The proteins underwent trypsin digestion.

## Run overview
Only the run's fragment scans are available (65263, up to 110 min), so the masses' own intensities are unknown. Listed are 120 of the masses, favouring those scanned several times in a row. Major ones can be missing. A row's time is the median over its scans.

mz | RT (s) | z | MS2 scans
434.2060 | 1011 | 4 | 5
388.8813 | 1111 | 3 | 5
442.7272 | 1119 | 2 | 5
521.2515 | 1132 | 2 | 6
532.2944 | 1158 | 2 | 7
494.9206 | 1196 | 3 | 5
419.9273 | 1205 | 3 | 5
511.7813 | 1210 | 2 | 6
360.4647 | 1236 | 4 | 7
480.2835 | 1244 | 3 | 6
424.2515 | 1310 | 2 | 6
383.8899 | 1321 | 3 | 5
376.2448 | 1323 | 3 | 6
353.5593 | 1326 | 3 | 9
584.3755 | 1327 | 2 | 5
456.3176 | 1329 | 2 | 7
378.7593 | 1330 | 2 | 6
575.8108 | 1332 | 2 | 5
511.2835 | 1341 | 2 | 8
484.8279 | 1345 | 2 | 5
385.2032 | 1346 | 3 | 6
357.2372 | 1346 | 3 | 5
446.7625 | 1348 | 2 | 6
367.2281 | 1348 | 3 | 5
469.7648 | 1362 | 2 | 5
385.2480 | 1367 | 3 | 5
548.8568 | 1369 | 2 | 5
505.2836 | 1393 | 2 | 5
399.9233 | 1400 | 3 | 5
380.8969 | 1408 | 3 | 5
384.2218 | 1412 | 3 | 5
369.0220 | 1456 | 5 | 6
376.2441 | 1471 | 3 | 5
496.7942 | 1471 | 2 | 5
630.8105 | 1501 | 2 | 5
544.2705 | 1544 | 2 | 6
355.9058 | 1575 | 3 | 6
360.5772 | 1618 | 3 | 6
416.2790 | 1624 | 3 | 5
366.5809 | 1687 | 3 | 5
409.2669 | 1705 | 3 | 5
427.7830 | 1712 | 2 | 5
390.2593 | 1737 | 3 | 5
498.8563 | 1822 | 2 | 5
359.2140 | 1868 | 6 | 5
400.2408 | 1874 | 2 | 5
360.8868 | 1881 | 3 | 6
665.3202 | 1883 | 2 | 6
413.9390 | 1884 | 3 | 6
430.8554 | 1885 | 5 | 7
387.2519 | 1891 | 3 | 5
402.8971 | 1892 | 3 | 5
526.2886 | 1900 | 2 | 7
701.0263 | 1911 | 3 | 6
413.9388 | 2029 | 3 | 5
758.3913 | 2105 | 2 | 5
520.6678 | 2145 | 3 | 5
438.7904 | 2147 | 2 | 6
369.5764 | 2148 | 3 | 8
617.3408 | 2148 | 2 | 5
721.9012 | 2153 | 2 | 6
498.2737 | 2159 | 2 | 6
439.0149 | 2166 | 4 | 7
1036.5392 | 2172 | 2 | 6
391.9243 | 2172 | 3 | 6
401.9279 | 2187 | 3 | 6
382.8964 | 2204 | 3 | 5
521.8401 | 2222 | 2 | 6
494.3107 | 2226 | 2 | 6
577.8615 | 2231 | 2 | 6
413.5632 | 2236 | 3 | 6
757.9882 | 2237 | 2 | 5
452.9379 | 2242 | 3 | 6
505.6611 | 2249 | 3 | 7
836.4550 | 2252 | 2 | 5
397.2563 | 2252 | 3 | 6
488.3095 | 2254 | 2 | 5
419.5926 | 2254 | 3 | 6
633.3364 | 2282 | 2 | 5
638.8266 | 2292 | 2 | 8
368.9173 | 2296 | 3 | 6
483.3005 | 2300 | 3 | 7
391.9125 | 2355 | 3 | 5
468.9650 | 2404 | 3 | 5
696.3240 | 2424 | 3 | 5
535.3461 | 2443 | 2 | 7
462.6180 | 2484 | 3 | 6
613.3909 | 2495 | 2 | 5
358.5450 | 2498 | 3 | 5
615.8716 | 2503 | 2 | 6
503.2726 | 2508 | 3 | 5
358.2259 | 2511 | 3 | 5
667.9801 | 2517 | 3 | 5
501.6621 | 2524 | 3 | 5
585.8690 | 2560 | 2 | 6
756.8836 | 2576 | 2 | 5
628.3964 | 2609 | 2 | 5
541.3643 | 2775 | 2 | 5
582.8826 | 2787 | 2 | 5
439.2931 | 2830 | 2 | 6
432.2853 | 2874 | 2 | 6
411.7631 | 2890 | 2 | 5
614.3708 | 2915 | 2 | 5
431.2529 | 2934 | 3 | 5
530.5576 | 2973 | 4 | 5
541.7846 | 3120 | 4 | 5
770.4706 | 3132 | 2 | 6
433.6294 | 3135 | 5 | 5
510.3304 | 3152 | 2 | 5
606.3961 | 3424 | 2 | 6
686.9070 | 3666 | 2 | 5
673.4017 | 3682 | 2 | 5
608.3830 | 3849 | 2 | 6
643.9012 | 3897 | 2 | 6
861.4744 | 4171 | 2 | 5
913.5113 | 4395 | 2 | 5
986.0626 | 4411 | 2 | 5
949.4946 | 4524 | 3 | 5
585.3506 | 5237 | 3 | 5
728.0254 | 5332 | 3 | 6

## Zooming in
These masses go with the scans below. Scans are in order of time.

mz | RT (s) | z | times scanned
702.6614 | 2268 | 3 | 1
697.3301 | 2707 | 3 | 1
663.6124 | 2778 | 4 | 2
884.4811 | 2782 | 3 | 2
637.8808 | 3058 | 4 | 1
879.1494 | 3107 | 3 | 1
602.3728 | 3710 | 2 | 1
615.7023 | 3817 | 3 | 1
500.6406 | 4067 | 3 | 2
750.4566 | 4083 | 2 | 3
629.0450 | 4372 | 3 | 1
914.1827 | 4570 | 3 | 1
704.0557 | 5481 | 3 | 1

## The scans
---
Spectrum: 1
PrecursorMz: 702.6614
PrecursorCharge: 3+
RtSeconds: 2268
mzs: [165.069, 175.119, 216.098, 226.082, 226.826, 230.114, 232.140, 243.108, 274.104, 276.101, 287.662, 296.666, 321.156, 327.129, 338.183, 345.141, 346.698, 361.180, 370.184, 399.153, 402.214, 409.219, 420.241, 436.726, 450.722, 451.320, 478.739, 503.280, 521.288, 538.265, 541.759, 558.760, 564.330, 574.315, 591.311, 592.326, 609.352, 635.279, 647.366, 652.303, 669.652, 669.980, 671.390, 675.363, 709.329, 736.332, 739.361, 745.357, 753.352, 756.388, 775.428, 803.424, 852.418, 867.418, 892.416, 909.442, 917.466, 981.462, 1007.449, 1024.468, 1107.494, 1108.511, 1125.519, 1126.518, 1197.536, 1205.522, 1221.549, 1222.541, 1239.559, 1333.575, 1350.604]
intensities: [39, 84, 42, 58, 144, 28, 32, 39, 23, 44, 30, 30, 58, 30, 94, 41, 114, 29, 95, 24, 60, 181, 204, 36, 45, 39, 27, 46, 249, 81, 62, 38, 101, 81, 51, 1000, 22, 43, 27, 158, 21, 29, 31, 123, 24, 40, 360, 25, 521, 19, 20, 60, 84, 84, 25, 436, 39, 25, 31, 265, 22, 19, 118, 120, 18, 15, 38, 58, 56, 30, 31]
Fragment annotation: b3 = 592.326, y6 = 753.352, y8 = 909.442, b4 = 739.361, y9 = 1024.468, b2 = 521.288, b1 = 420.241, y3 = 409.219, y5 = 652.303, b4-CH4SO = 675.363, y10 13C = 1126.518, y10 = 1125.519, a3 = 564.330, y2 = 338.183, b5 = 867.418, y7 = 852.418, y1 = 175.119, y4 = 538.265, b3-H2O = 574.315, b5-CH4SO = 803.424, y2-NH3 = 321.156, y11-NH3 = 1222.541, y11 = 1239.559, b2-H2O = 503.280, int. M(+15.99)Q = 276.101, y5-NH3 = 635.279, int. NT = 216.098, int. TNE = 345.141, y6-NH3 = 736.332, b6-CH4SO = 917.466, int. QN = 243.108, y11-H2O = 1221.549, y9-NH3 = 1007.449, int. TNE-H2O = 327.129, y8-NH3 = 892.416, b6 = 981.462, int. TDG = 274.104, b8 = 1197.536
Assignment: (+304.21)-DTAM(+15.99)QNTDGVTNEAYR
Confidence: 0.99

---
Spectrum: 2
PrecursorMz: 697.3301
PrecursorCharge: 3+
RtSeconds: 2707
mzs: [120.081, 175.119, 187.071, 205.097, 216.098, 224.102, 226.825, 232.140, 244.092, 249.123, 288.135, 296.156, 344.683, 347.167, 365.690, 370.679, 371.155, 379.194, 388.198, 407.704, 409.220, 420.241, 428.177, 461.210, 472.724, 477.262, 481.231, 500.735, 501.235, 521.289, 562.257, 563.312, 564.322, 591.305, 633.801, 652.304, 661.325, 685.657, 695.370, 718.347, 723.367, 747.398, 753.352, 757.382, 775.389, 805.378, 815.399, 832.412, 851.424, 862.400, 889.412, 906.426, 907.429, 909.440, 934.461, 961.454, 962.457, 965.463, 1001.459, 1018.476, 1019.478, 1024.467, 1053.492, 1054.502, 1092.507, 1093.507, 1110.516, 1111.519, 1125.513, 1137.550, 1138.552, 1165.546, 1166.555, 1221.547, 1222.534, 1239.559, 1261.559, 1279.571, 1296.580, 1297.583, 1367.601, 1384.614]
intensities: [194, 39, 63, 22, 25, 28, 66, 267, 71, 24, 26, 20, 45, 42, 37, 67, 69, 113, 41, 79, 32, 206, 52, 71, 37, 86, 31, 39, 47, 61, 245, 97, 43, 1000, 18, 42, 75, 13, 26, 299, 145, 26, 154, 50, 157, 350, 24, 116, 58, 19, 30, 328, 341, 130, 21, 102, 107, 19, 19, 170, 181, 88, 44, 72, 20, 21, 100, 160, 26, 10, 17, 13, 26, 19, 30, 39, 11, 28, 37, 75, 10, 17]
Against scan 1, the neutral mass is about 15.99 Da lighter. Recurring here: that scan's y1, y3, y5, y6, y8, y9, y10 and y11. Shifted by that mass: that scan's b4 to 723.367, b5 to 851.424, b6 to 965.463.
Fragment annotation: b1 = 420.241, y6 = 753.352, b4 = 723.367, y8 = 909.440, y9 = 1024.467, b2 = 521.289, b5 = 851.424, y5 = 652.304, y11 = 1239.559, y1 = 175.119, y3 = 409.220, y11-NH3 = 1222.534, a4 = 695.370, y10 = 1125.513, b6 = 965.463, b9-NH3 = 1221.547
Assignment: (+304.21)-DTAMQNTDGVTNEAYR
Confidence: 0.99

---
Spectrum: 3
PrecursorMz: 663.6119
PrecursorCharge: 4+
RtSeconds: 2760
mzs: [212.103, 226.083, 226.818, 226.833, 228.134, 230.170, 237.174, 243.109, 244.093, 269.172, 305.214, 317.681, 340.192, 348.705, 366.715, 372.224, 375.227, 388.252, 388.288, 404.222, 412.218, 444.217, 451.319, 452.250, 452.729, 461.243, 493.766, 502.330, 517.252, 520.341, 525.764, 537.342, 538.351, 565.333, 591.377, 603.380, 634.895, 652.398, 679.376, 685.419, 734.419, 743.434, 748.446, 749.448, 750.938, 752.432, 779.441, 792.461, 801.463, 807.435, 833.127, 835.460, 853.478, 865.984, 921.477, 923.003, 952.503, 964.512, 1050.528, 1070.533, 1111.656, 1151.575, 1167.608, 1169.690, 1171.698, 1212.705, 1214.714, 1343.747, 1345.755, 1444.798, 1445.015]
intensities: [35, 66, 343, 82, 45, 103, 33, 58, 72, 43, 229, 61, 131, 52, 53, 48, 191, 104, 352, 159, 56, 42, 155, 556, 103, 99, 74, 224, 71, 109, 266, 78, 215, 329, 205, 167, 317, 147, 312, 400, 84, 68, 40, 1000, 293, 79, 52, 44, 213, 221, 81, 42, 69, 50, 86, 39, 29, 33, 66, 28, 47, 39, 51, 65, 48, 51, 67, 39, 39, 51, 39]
Fragment annotation: y4 = 749.448, b1 = 452.250, y7(2+) = 685.419, b2 = 565.333, y6(2+) = 634.895, b3 = 679.376, y8(2+) = 750.938, whole tag = 305.214, b4 = 807.435, y2 = 538.351, y9(2+) = 801.463, y5(2+) = 591.377, y4(2+) = 375.227, y1 = 451.319, y3 = 652.398, y2-H2O = 520.341, b5 = 921.477, int. MTSK(+304.21) = 752.432, a2 = 537.342, int. NE = 244.093, b4-CH4SO = 743.434, int. NE-H2O = 226.083, b6 = 1050.528, int. NQ = 243.109, y4-NH3(2+) = 366.715, a4 = 779.441, y10(2+) = 865.984, int. IN = 228.134, y9-H2O(2+) = 792.461, y11(2+) = 923.003, b7 = 1151.575, int. PN = 212.103
Assignment: (+304.21)-M(+15.99)INQNETMTSK(+304.21)PNSK(+304.21)
Confidence: 0.99

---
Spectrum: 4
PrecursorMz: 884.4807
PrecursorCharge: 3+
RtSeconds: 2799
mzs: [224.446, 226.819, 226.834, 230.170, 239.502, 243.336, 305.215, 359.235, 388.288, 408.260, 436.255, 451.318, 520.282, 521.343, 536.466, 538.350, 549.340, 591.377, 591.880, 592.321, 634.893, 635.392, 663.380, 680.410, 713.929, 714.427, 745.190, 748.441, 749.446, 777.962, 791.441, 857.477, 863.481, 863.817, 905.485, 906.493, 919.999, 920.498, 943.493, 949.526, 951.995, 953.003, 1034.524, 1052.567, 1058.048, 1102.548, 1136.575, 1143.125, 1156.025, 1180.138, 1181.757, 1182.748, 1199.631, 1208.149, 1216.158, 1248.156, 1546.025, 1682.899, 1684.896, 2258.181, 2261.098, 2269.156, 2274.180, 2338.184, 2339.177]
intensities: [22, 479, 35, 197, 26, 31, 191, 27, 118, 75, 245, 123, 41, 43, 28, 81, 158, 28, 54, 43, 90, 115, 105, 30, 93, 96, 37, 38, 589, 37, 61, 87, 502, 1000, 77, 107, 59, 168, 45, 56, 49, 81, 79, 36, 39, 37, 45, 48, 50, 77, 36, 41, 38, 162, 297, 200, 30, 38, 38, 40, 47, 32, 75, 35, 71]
The same neutral mass as scan 3, in a different charge state. A modification may sit on another residue here, which would move the fragments between the two sites. Recurring here: scan 3's y1, y2, y4, y5(2+) and y6(2+).
Fragment annotation: y4 = 749.446, b1 = 436.255, whole tag = 305.215, b2 = 549.340, y1 = 451.318, a3 = 635.392, b3 = 663.380, y6(2+) = 634.893, y2 = 538.350, b6 = 1034.524, b5 = 905.485, a1 = 408.260, b4 = 791.441, b11(2+) = 951.995, b11-NH3(2+) = 943.493, a2 = 521.343, y5 = 1181.757, y5(2+) = 591.377
Assignment: (+304.21)-MINQNETM(+15.99)TSK(+304.21)PNSK(+304.21)
Confidence: 0.99

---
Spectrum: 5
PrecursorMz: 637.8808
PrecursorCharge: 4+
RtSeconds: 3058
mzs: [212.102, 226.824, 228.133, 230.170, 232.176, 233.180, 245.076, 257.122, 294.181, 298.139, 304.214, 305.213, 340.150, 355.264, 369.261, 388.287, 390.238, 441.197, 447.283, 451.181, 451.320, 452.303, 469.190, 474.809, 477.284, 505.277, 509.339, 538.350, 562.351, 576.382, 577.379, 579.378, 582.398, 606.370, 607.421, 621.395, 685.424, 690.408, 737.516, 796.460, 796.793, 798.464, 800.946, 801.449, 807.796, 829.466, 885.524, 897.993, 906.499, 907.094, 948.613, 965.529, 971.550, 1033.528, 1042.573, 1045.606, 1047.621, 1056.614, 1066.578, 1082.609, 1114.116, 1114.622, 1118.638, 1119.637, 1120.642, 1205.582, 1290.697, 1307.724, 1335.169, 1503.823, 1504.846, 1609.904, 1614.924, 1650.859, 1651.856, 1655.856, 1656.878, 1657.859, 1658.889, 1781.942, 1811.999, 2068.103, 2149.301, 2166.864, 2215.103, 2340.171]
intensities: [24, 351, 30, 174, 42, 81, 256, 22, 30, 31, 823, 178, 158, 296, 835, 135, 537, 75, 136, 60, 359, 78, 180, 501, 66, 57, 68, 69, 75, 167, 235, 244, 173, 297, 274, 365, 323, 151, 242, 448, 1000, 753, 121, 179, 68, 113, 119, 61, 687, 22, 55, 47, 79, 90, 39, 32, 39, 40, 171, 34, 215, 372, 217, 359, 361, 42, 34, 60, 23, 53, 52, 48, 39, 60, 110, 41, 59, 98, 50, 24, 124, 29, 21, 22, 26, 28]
Fragment annotation: b1(2+) = 369.261, y2(2+) = 304.214, y15(2+) = 906.499, y4(2+) = 390.238, b4(2+) = 474.809, b7(2+) = 621.395, b8(2+) = 685.424, y2 = 607.421, b1 = 737.516, y12(2+) 13C = 801.449, whole tag = 305.213, y7 = 1066.578, y15 = 1811.999, y12(2+) = 800.946, b12(2+) = 885.524, y13(2+) = 829.466, b14(2+) = 971.550, y15-NH3(2+) = 897.993, y9 = 1307.724, int. PGGPPV = 505.277, b4 = 948.613, y6 = 965.529, y9-NH3 = 1290.697, int. PPV = 294.181, int. PGG = 212.102
Assignment: (+304.21)-K(+304.21)PGGPPVQITADGDK(+304.21)R
Confidence: 0.99

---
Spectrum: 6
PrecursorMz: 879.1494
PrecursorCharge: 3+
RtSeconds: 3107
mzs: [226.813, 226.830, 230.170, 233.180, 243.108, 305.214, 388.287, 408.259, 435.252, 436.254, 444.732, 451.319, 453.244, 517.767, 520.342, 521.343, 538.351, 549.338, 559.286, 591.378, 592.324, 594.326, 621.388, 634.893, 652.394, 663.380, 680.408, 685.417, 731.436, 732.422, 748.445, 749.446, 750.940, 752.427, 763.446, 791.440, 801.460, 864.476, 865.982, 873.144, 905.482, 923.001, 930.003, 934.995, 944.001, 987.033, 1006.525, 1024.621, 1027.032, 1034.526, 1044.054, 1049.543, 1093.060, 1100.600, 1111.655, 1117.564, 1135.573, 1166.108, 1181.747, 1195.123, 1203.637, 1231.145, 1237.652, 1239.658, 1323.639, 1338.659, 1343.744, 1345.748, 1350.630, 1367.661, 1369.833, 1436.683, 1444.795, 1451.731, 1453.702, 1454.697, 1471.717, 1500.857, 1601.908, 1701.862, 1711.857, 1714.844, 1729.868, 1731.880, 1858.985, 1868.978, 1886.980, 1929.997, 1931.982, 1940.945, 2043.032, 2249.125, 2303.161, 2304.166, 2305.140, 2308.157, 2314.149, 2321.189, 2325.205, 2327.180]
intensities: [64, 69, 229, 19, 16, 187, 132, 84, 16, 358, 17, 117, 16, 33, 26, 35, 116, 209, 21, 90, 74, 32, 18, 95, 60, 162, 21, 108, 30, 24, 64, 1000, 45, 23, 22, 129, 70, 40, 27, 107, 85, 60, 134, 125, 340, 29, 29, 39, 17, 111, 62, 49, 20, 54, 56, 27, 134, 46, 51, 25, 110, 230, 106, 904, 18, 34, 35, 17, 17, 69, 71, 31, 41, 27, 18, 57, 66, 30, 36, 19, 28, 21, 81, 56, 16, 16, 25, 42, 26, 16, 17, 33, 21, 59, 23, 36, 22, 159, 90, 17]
Compared with scan 3, this peptide measures about 15.99 Da lighter. The peaks in common include scan 3's y4, y5(2+), y6(2+), y7(2+), y8(2+), y9(2+), y10(2+) and y11(2+). Moved by the same mass: that scan's b1 to 436.254, b2 to 549.338, b3 to 663.380, b4 to 791.440, b5 to 905.482.
Fragment annotation: y4 = 749.446, b1 = 436.254, b11(2+) = 944.001, b2 = 549.338, whole tag = 305.214, b3 = 663.380, b7 = 1135.573, b4 = 791.440, b11-H2O(2+) = 934.995, y1 = 451.319, y2 = 538.351, b6 = 1034.526, y7(2+) = 685.417, precursor-H2O(3+) = 873.144, y6(2+) = 634.893, y5(2+) = 591.378, b5 = 905.482, a1 = 408.259, y7 = 1369.833, y9(2+) = 801.460, b9 = 1367.661, y13(2+) = 1044.054, y3 = 652.394, y11(2+) = 923.001, b10 = 1454.697, y14(2+) = 1100.600, y5 = 1181.747, b13(2+) = 1049.543, y8(2+) = 750.940, y9 = 1601.908, a2 = 521.343, b10-H2O = 1436.683, y4-H2O = 731.436, y8 = 1500.857, y12(2+) = 987.033, a6 = 1006.525, y10(2+) = 865.982, b7-H2O = 1117.564, y2-H2O = 520.342, b11 = 1886.980, y4-NH3 = 732.422, int. MTSK(+304.21) = 752.427, a4 = 763.446, b14(2+) = 1093.060, int. TSK(+304.21) = 621.388, b9-NH3 = 1350.630, int. NQ = 243.108, b11-H2O = 1868.978
Assignment: (+304.21)-MINQNETMTSK(+304.21)PNSK(+304.21)
Confidence: 0.99

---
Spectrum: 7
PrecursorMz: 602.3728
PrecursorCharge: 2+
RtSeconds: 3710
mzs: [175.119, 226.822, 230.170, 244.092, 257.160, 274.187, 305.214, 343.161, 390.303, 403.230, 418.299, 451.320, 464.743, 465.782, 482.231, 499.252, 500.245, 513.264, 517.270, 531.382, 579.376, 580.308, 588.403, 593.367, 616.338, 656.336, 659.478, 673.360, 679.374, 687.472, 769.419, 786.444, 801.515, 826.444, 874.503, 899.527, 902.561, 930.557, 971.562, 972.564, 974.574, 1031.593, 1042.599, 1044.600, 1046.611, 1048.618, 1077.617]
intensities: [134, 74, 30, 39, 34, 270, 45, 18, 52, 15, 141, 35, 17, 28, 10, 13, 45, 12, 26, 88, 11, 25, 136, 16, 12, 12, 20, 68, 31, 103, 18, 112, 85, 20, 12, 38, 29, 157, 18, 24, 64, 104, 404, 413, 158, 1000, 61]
Fragment annotation: y2 = 274.187, b6 = 930.557, b1 = 418.299, b3 = 588.403, y1 = 175.119, y7 = 786.444, b4 = 687.472, b2 = 531.382, b5 = 801.515, y6 = 673.360, a1 = 390.303, whole tag = 305.214, y4-NH3 = 500.245, y2-NH3 = 257.160, a6 = 902.561, y4 = 517.270, a4 = 659.478, int. VNE = 343.161, y7-NH3 = 769.419, precursor-H2O(2+) = 593.367, y3 = 403.230, y6-NH3 = 656.336, y5 = 616.338
Assignment: (+304.21)-LLGVNEVR
Confidence: 0.99

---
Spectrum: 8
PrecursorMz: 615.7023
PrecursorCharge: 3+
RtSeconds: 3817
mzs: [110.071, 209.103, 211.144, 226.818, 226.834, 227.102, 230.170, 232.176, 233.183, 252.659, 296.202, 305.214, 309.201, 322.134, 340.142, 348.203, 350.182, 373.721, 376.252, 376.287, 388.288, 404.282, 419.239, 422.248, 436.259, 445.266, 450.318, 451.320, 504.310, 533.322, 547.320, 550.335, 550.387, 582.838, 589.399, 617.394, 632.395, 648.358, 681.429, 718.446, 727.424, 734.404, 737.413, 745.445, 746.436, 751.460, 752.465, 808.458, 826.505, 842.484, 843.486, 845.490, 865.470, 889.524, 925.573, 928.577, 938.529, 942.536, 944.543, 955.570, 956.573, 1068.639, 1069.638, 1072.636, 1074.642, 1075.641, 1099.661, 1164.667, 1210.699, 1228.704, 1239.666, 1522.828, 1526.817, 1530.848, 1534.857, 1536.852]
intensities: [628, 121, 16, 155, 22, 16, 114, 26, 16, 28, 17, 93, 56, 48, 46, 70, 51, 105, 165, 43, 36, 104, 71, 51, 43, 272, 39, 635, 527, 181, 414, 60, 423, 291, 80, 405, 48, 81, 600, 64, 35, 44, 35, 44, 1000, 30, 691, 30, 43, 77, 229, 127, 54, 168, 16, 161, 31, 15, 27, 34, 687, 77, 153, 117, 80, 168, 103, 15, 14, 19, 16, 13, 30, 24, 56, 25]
Fragment annotation: b4 = 746.436, y4 = 752.465, b6 = 956.573, y1 = 451.320, H immonium = 110.071, y3 = 681.429, b2 = 504.310, y2 = 550.387, b7(2+) = 547.320, b3 = 617.394, b8(2+) = 582.838, y5(2+) = 445.266, b5 = 843.486, y5 = 889.524, b1 = 376.252, a6 = 928.577, int. HA = 209.103, y7 = 1099.661, whole tag = 305.214, b9(2+) = 648.358, a3 = 589.399, int. PLHA = 419.239, int. PLH = 348.203, a4 = 718.446, y7(2+) = 550.335, int. HAM = 340.142, y8 = 1228.704, int. EP = 227.102, int. PL = 211.144, b8 = 1164.667, y8-H2O = 1210.699
Assignment: (+304.21)-AQIEPLHAMVK(+304.21)
Confidence: 0.99

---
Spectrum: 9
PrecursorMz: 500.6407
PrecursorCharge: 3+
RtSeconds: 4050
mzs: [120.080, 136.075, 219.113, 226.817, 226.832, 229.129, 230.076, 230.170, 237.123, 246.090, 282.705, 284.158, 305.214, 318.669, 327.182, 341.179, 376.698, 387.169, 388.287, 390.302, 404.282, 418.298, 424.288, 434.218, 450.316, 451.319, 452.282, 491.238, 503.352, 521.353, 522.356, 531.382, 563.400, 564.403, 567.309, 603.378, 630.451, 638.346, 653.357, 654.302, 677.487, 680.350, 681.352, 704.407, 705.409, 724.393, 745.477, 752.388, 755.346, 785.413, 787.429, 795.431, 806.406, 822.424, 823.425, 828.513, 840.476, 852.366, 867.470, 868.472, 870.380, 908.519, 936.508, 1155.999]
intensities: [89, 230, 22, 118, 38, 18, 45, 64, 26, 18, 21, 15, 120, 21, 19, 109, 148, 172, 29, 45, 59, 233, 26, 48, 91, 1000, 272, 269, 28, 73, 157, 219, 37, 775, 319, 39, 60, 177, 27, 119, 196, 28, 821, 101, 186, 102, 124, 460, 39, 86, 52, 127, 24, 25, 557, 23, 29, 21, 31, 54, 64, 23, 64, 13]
Fragment annotation: y1 = 451.319, b3 = 681.352, y2 = 564.403, b5 = 823.425, b4 = 752.388, b2 = 567.309, b1 = 452.282, y3 = 677.487, a5 = 795.431, whole tag = 305.214, a4 = 724.393, F immonium = 120.080, b6 = 936.508, int. N(+0.98)N = 230.076, a3 = 653.357, a1 = 424.288, b5-NH3 = 806.406, a6 = 908.519, y2(2+) = 282.705
Assignment: (+304.21)-FN(+0.98)NAAIIK(+304.21)
Confidence: 0.99

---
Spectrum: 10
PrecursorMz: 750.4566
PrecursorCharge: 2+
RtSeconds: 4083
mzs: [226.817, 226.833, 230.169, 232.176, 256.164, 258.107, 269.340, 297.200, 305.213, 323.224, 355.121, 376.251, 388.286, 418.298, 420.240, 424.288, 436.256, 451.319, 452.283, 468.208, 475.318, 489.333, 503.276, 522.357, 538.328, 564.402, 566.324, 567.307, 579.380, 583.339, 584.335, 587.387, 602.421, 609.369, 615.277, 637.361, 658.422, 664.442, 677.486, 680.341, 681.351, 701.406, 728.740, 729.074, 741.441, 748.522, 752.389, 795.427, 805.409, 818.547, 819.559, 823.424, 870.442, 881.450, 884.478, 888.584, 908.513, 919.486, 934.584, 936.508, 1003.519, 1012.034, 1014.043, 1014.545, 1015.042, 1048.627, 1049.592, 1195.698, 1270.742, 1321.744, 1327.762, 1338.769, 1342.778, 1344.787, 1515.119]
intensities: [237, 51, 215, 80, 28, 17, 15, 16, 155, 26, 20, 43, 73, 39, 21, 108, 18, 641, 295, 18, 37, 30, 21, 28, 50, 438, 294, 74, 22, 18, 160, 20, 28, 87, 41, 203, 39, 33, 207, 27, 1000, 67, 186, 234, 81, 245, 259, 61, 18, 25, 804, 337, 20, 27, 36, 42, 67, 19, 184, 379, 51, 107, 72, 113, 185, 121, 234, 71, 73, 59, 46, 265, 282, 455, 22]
The same neutral mass as scan 9, in a different charge state. A modification may sit on another residue here, which would move the fragments between the two sites. Recurring here: that scan's b1, b3, b4, b5, b6, y1, y2 and y3.
Fragment annotation: b3 = 681.351, y5 = 819.559, y1 = 451.319, y2 = 564.402, b6 = 936.508, b5 = 823.424, b1 = 452.283, b2 = 566.324, b4 = 752.389, y4 = 748.522, b7 = 1049.592, y3 = 677.486, y6 = 934.584, whole tag = 305.213, y7 = 1048.627, a1 = 424.288, a6 = 908.513, a5 = 795.427, a2 = 538.328, int. AAI = 256.164, b6-NH3 = 919.486, b5-H2O = 805.409, int. N(+0.98)AA = 258.107
Assignment: (+304.21)-FNN(+0.98)AAIIK(+304.21)
Confidence: 0.99

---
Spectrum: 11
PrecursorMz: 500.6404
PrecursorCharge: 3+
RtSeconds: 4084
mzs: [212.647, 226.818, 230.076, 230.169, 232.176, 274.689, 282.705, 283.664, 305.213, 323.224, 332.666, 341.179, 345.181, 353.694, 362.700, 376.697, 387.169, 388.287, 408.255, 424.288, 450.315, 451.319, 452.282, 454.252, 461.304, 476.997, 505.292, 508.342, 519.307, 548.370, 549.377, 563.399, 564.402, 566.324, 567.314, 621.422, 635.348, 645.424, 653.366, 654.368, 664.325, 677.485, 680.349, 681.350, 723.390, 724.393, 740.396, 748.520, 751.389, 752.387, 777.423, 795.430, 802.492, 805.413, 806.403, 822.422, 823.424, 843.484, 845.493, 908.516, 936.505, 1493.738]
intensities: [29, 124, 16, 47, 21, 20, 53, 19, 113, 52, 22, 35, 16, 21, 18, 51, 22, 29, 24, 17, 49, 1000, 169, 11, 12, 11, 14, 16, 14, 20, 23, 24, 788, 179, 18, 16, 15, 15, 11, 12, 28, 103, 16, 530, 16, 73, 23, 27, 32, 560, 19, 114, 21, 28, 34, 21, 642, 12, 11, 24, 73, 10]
The same neutral mass as scan 10, in a different charge state and at about the same time. Shared peaks include scan 10's b3, b4, b5, b6, y1, y2, y3 and y4.
Fragment annotation: y1 = 451.319, y2 = 564.402, b5 = 823.424, b4 = 752.387, b3 = 681.350, b2 = 566.324, b1 = 452.282, a5 = 795.430, whole tag = 305.213, y3 = 677.485, a4 = 724.393, b6 = 936.505, y2(2+) = 282.705, b5-NH3 = 806.403, b5-H2O = 805.413, b3-NH3 = 664.325, y4 = 748.520, a6 = 908.516, a1 = 424.288, int. NN(+0.98) = 230.076
Assignment: (+304.21)-FNN(+0.98)AAIIK(+304.21)
Confidence: 0.98

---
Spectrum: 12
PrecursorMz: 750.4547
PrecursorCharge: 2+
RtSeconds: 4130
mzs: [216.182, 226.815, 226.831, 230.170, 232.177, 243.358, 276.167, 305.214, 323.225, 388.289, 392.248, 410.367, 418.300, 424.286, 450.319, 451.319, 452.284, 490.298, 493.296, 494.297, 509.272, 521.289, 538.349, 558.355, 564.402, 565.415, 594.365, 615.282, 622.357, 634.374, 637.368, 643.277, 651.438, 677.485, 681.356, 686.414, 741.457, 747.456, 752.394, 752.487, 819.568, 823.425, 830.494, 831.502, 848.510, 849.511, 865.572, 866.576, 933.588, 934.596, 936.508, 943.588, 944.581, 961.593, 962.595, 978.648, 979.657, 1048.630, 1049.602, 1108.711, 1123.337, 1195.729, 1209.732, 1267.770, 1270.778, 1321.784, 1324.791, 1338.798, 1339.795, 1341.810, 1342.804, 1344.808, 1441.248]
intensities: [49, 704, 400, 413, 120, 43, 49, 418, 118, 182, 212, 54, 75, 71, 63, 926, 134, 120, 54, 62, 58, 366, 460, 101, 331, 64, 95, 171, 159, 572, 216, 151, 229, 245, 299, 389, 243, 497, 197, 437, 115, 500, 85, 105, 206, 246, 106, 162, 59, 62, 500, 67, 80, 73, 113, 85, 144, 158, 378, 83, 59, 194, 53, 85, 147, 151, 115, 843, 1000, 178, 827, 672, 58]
The same precursor as scan 10. The peaks in common include that scan's b6, b7, y1, y2, y3, y5, y6 and y7.
Fragment annotation: y1 = 451.319, b5 = 823.425, b6 = 936.508, whole tag = 305.214, b7 = 1049.602, y2 = 564.402, b3 = 681.356, y3 = 677.485, precursor-H2O(2+) = 741.457, b4 = 752.394, y7 = 1048.630, b1 = 452.284, y5 = 819.568, a1 = 424.286, y6 = 934.596
Assignment: (+304.21)-FNN(+0.98)AAIIK(+304.21)
Confidence: 0.90
Close rivals: (+304.21)-FN(+0.98)NAAIIK(+304.21) (prob. 0.05)
The peaks do not settle the modification site.

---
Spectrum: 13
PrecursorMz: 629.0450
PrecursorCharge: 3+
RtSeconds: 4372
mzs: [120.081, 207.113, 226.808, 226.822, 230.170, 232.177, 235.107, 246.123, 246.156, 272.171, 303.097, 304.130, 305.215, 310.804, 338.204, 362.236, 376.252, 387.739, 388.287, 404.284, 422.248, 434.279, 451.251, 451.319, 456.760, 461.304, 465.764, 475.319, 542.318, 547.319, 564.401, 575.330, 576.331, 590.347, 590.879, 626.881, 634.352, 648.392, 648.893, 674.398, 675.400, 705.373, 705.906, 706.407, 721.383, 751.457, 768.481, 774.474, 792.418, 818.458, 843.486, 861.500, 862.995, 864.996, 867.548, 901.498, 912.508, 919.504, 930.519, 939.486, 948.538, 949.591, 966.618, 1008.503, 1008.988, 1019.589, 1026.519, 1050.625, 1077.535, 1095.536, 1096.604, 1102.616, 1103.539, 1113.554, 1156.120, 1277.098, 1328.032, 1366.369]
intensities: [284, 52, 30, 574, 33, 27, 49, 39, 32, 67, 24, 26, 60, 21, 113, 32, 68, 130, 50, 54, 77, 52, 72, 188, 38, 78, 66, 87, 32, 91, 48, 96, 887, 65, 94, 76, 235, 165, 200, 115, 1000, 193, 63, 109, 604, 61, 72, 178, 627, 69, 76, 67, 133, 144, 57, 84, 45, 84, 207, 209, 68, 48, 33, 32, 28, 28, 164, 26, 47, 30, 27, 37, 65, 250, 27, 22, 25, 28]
Fragment annotation: y11(2+) 13C = 648.893, b4 = 705.373, y11(2+) = 648.392, y10(2+) = 590.879, b2 = 475.319, b6-H2O = 901.498, b6 = 919.504, y6 = 768.481, b5 = 818.458, b1 = 376.252, y2 = 272.171, b3 = 590.347, y12(2+) = 705.906, y6-NH3 = 751.457, whole tag = 305.215, y7 = 867.548, y7(2+) = 434.279, y8-NH3 = 949.591, y8 = 966.618, y4 = 542.318
Assignment: (+304.21)-AVN(+0.98)DLTVVILNRPR
Confidence: 0.90

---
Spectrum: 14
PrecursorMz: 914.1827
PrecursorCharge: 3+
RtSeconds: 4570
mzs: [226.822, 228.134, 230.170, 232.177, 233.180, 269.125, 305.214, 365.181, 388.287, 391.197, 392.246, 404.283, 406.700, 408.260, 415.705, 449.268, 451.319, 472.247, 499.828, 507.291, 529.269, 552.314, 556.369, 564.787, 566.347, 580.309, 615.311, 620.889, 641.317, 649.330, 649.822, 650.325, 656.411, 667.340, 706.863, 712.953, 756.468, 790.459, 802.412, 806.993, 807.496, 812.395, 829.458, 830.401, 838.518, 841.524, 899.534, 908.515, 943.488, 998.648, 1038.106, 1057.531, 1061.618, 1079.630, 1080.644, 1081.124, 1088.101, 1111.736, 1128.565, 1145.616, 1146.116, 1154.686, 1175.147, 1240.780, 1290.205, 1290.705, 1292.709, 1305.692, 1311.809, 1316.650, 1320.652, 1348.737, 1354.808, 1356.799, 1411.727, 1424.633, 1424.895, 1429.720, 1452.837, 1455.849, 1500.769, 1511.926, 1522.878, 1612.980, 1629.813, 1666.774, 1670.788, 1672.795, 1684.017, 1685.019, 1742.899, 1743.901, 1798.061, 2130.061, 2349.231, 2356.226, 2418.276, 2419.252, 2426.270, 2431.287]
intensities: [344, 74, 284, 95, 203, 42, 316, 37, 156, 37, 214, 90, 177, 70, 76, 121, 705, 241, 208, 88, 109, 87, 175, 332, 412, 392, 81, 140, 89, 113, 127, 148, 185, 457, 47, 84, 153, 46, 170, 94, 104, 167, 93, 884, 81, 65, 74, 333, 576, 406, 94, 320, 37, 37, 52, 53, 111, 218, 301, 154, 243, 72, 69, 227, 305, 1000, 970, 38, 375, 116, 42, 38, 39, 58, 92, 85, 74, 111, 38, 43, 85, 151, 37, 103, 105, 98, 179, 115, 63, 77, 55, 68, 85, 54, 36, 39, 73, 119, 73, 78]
Fragment annotation: b5 = 830.401, y1 = 451.319, b6 = 943.488, b4 = 667.340, y2 = 566.347, y3 = 998.648, b3 = 580.309, y6 = 1311.809, precursor-NH3(3+) = 908.515, b7 = 1057.531, whole tag = 305.214, b8 = 1128.565, b16(2+) 13C = 1146.116, y5 = 1240.780, y4 = 1111.736, b1 = 392.246, y3(2+) = 499.828, y6(2+) = 656.411, y4(2+) = 556.369, a5 = 802.412, b5-H2O = 812.395, b16(2+) = 1145.616, y8(2+) = 756.468, y8 = 1511.926, y5(2+) = 620.889, b2 = 449.268, b10 = 1316.650, b4-H2O = 649.330, b15(2+) = 1088.101, b11 = 1429.720, b13 = 1629.813, y9(2+) 13C = 807.496, y9 = 1612.980, y9(2+) = 806.993, b11-H2O = 1411.727, a3 = 552.314, b12 = 1500.769, y11 = 1798.061, y7(2+) = 712.953, y10 13C = 1685.019, y7 = 1424.895, int. IN = 228.134, y11(2+) = 899.534, y16(2+) = 1175.147, b14 13C = 1743.901, y10 = 1684.017, b14 = 1742.899, y14(2+) = 1081.124, int. EIK(+304.21)D = 790.459, int. YIN = 391.197
Assignment: (+304.21)-SGMSYINATSIAEIK(+304.21)DK(+304.21)
Confidence: 0.99

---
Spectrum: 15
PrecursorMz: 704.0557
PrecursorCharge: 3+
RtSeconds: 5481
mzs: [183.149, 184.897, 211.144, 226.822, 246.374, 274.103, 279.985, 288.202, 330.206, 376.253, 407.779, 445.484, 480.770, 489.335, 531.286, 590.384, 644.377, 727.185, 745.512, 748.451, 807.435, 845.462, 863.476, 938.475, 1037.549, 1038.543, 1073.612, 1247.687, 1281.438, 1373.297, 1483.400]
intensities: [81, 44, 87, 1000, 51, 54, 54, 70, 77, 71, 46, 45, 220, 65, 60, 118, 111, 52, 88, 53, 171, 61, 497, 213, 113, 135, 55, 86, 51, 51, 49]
Fragment annotation: b6 = 863.476, y7 = 938.475, y6 = 807.435, b3 = 590.384, y8 = 1037.549, y5 = 644.377, int. PL = 211.144, y10 = 1247.687, int. PL-CO = 183.149, b1 = 376.253, y2 = 288.202, b2 = 489.335, b6-H2O = 845.462, y4 = 531.286, b8 = 1073.612, int. SAD = 274.103, b5 = 748.451
Assignment: (+304.21)-ALTSADPLVMYLNEIR
Confidence: 0.99

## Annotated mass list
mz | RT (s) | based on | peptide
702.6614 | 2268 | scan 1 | (+304.21)-DTAM(+15.99)QNTDGVTNEAYR
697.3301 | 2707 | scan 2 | (+304.21)-DTAMQNTDGVTNEAYR
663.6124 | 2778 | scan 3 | (+304.21)-M(+15.99)INQNETMTSK(+304.21)PNSK(+304.21)
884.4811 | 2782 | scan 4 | (+304.21)-MINQNETM(+15.99)TSK(+304.21)PNSK(+304.21)
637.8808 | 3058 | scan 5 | (+304.21)-K(+304.21)PGGPPVQITADGDK(+304.21)R
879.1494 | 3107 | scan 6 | (+304.21)-MINQNETMTSK(+304.21)PNSK(+304.21)
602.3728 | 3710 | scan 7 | (+304.21)-LLGVNEVR
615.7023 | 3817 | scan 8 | (+304.21)-AQIEPLHAMVK(+304.21)
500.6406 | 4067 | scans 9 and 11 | (+304.21)-FN(+0.98)NAAIIK(+304.21)
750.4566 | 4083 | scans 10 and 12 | (+304.21)-FNN(+0.98)AAIIK(+304.21)
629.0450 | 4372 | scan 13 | (+304.21)-AVN(+0.98)DLTVVILNRPR
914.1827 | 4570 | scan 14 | (+304.21)-SGMSYINATSIAEIK(+304.21)DK(+304.21)
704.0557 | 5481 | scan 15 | (+304.21)-ALTSADPLVMYLNEIR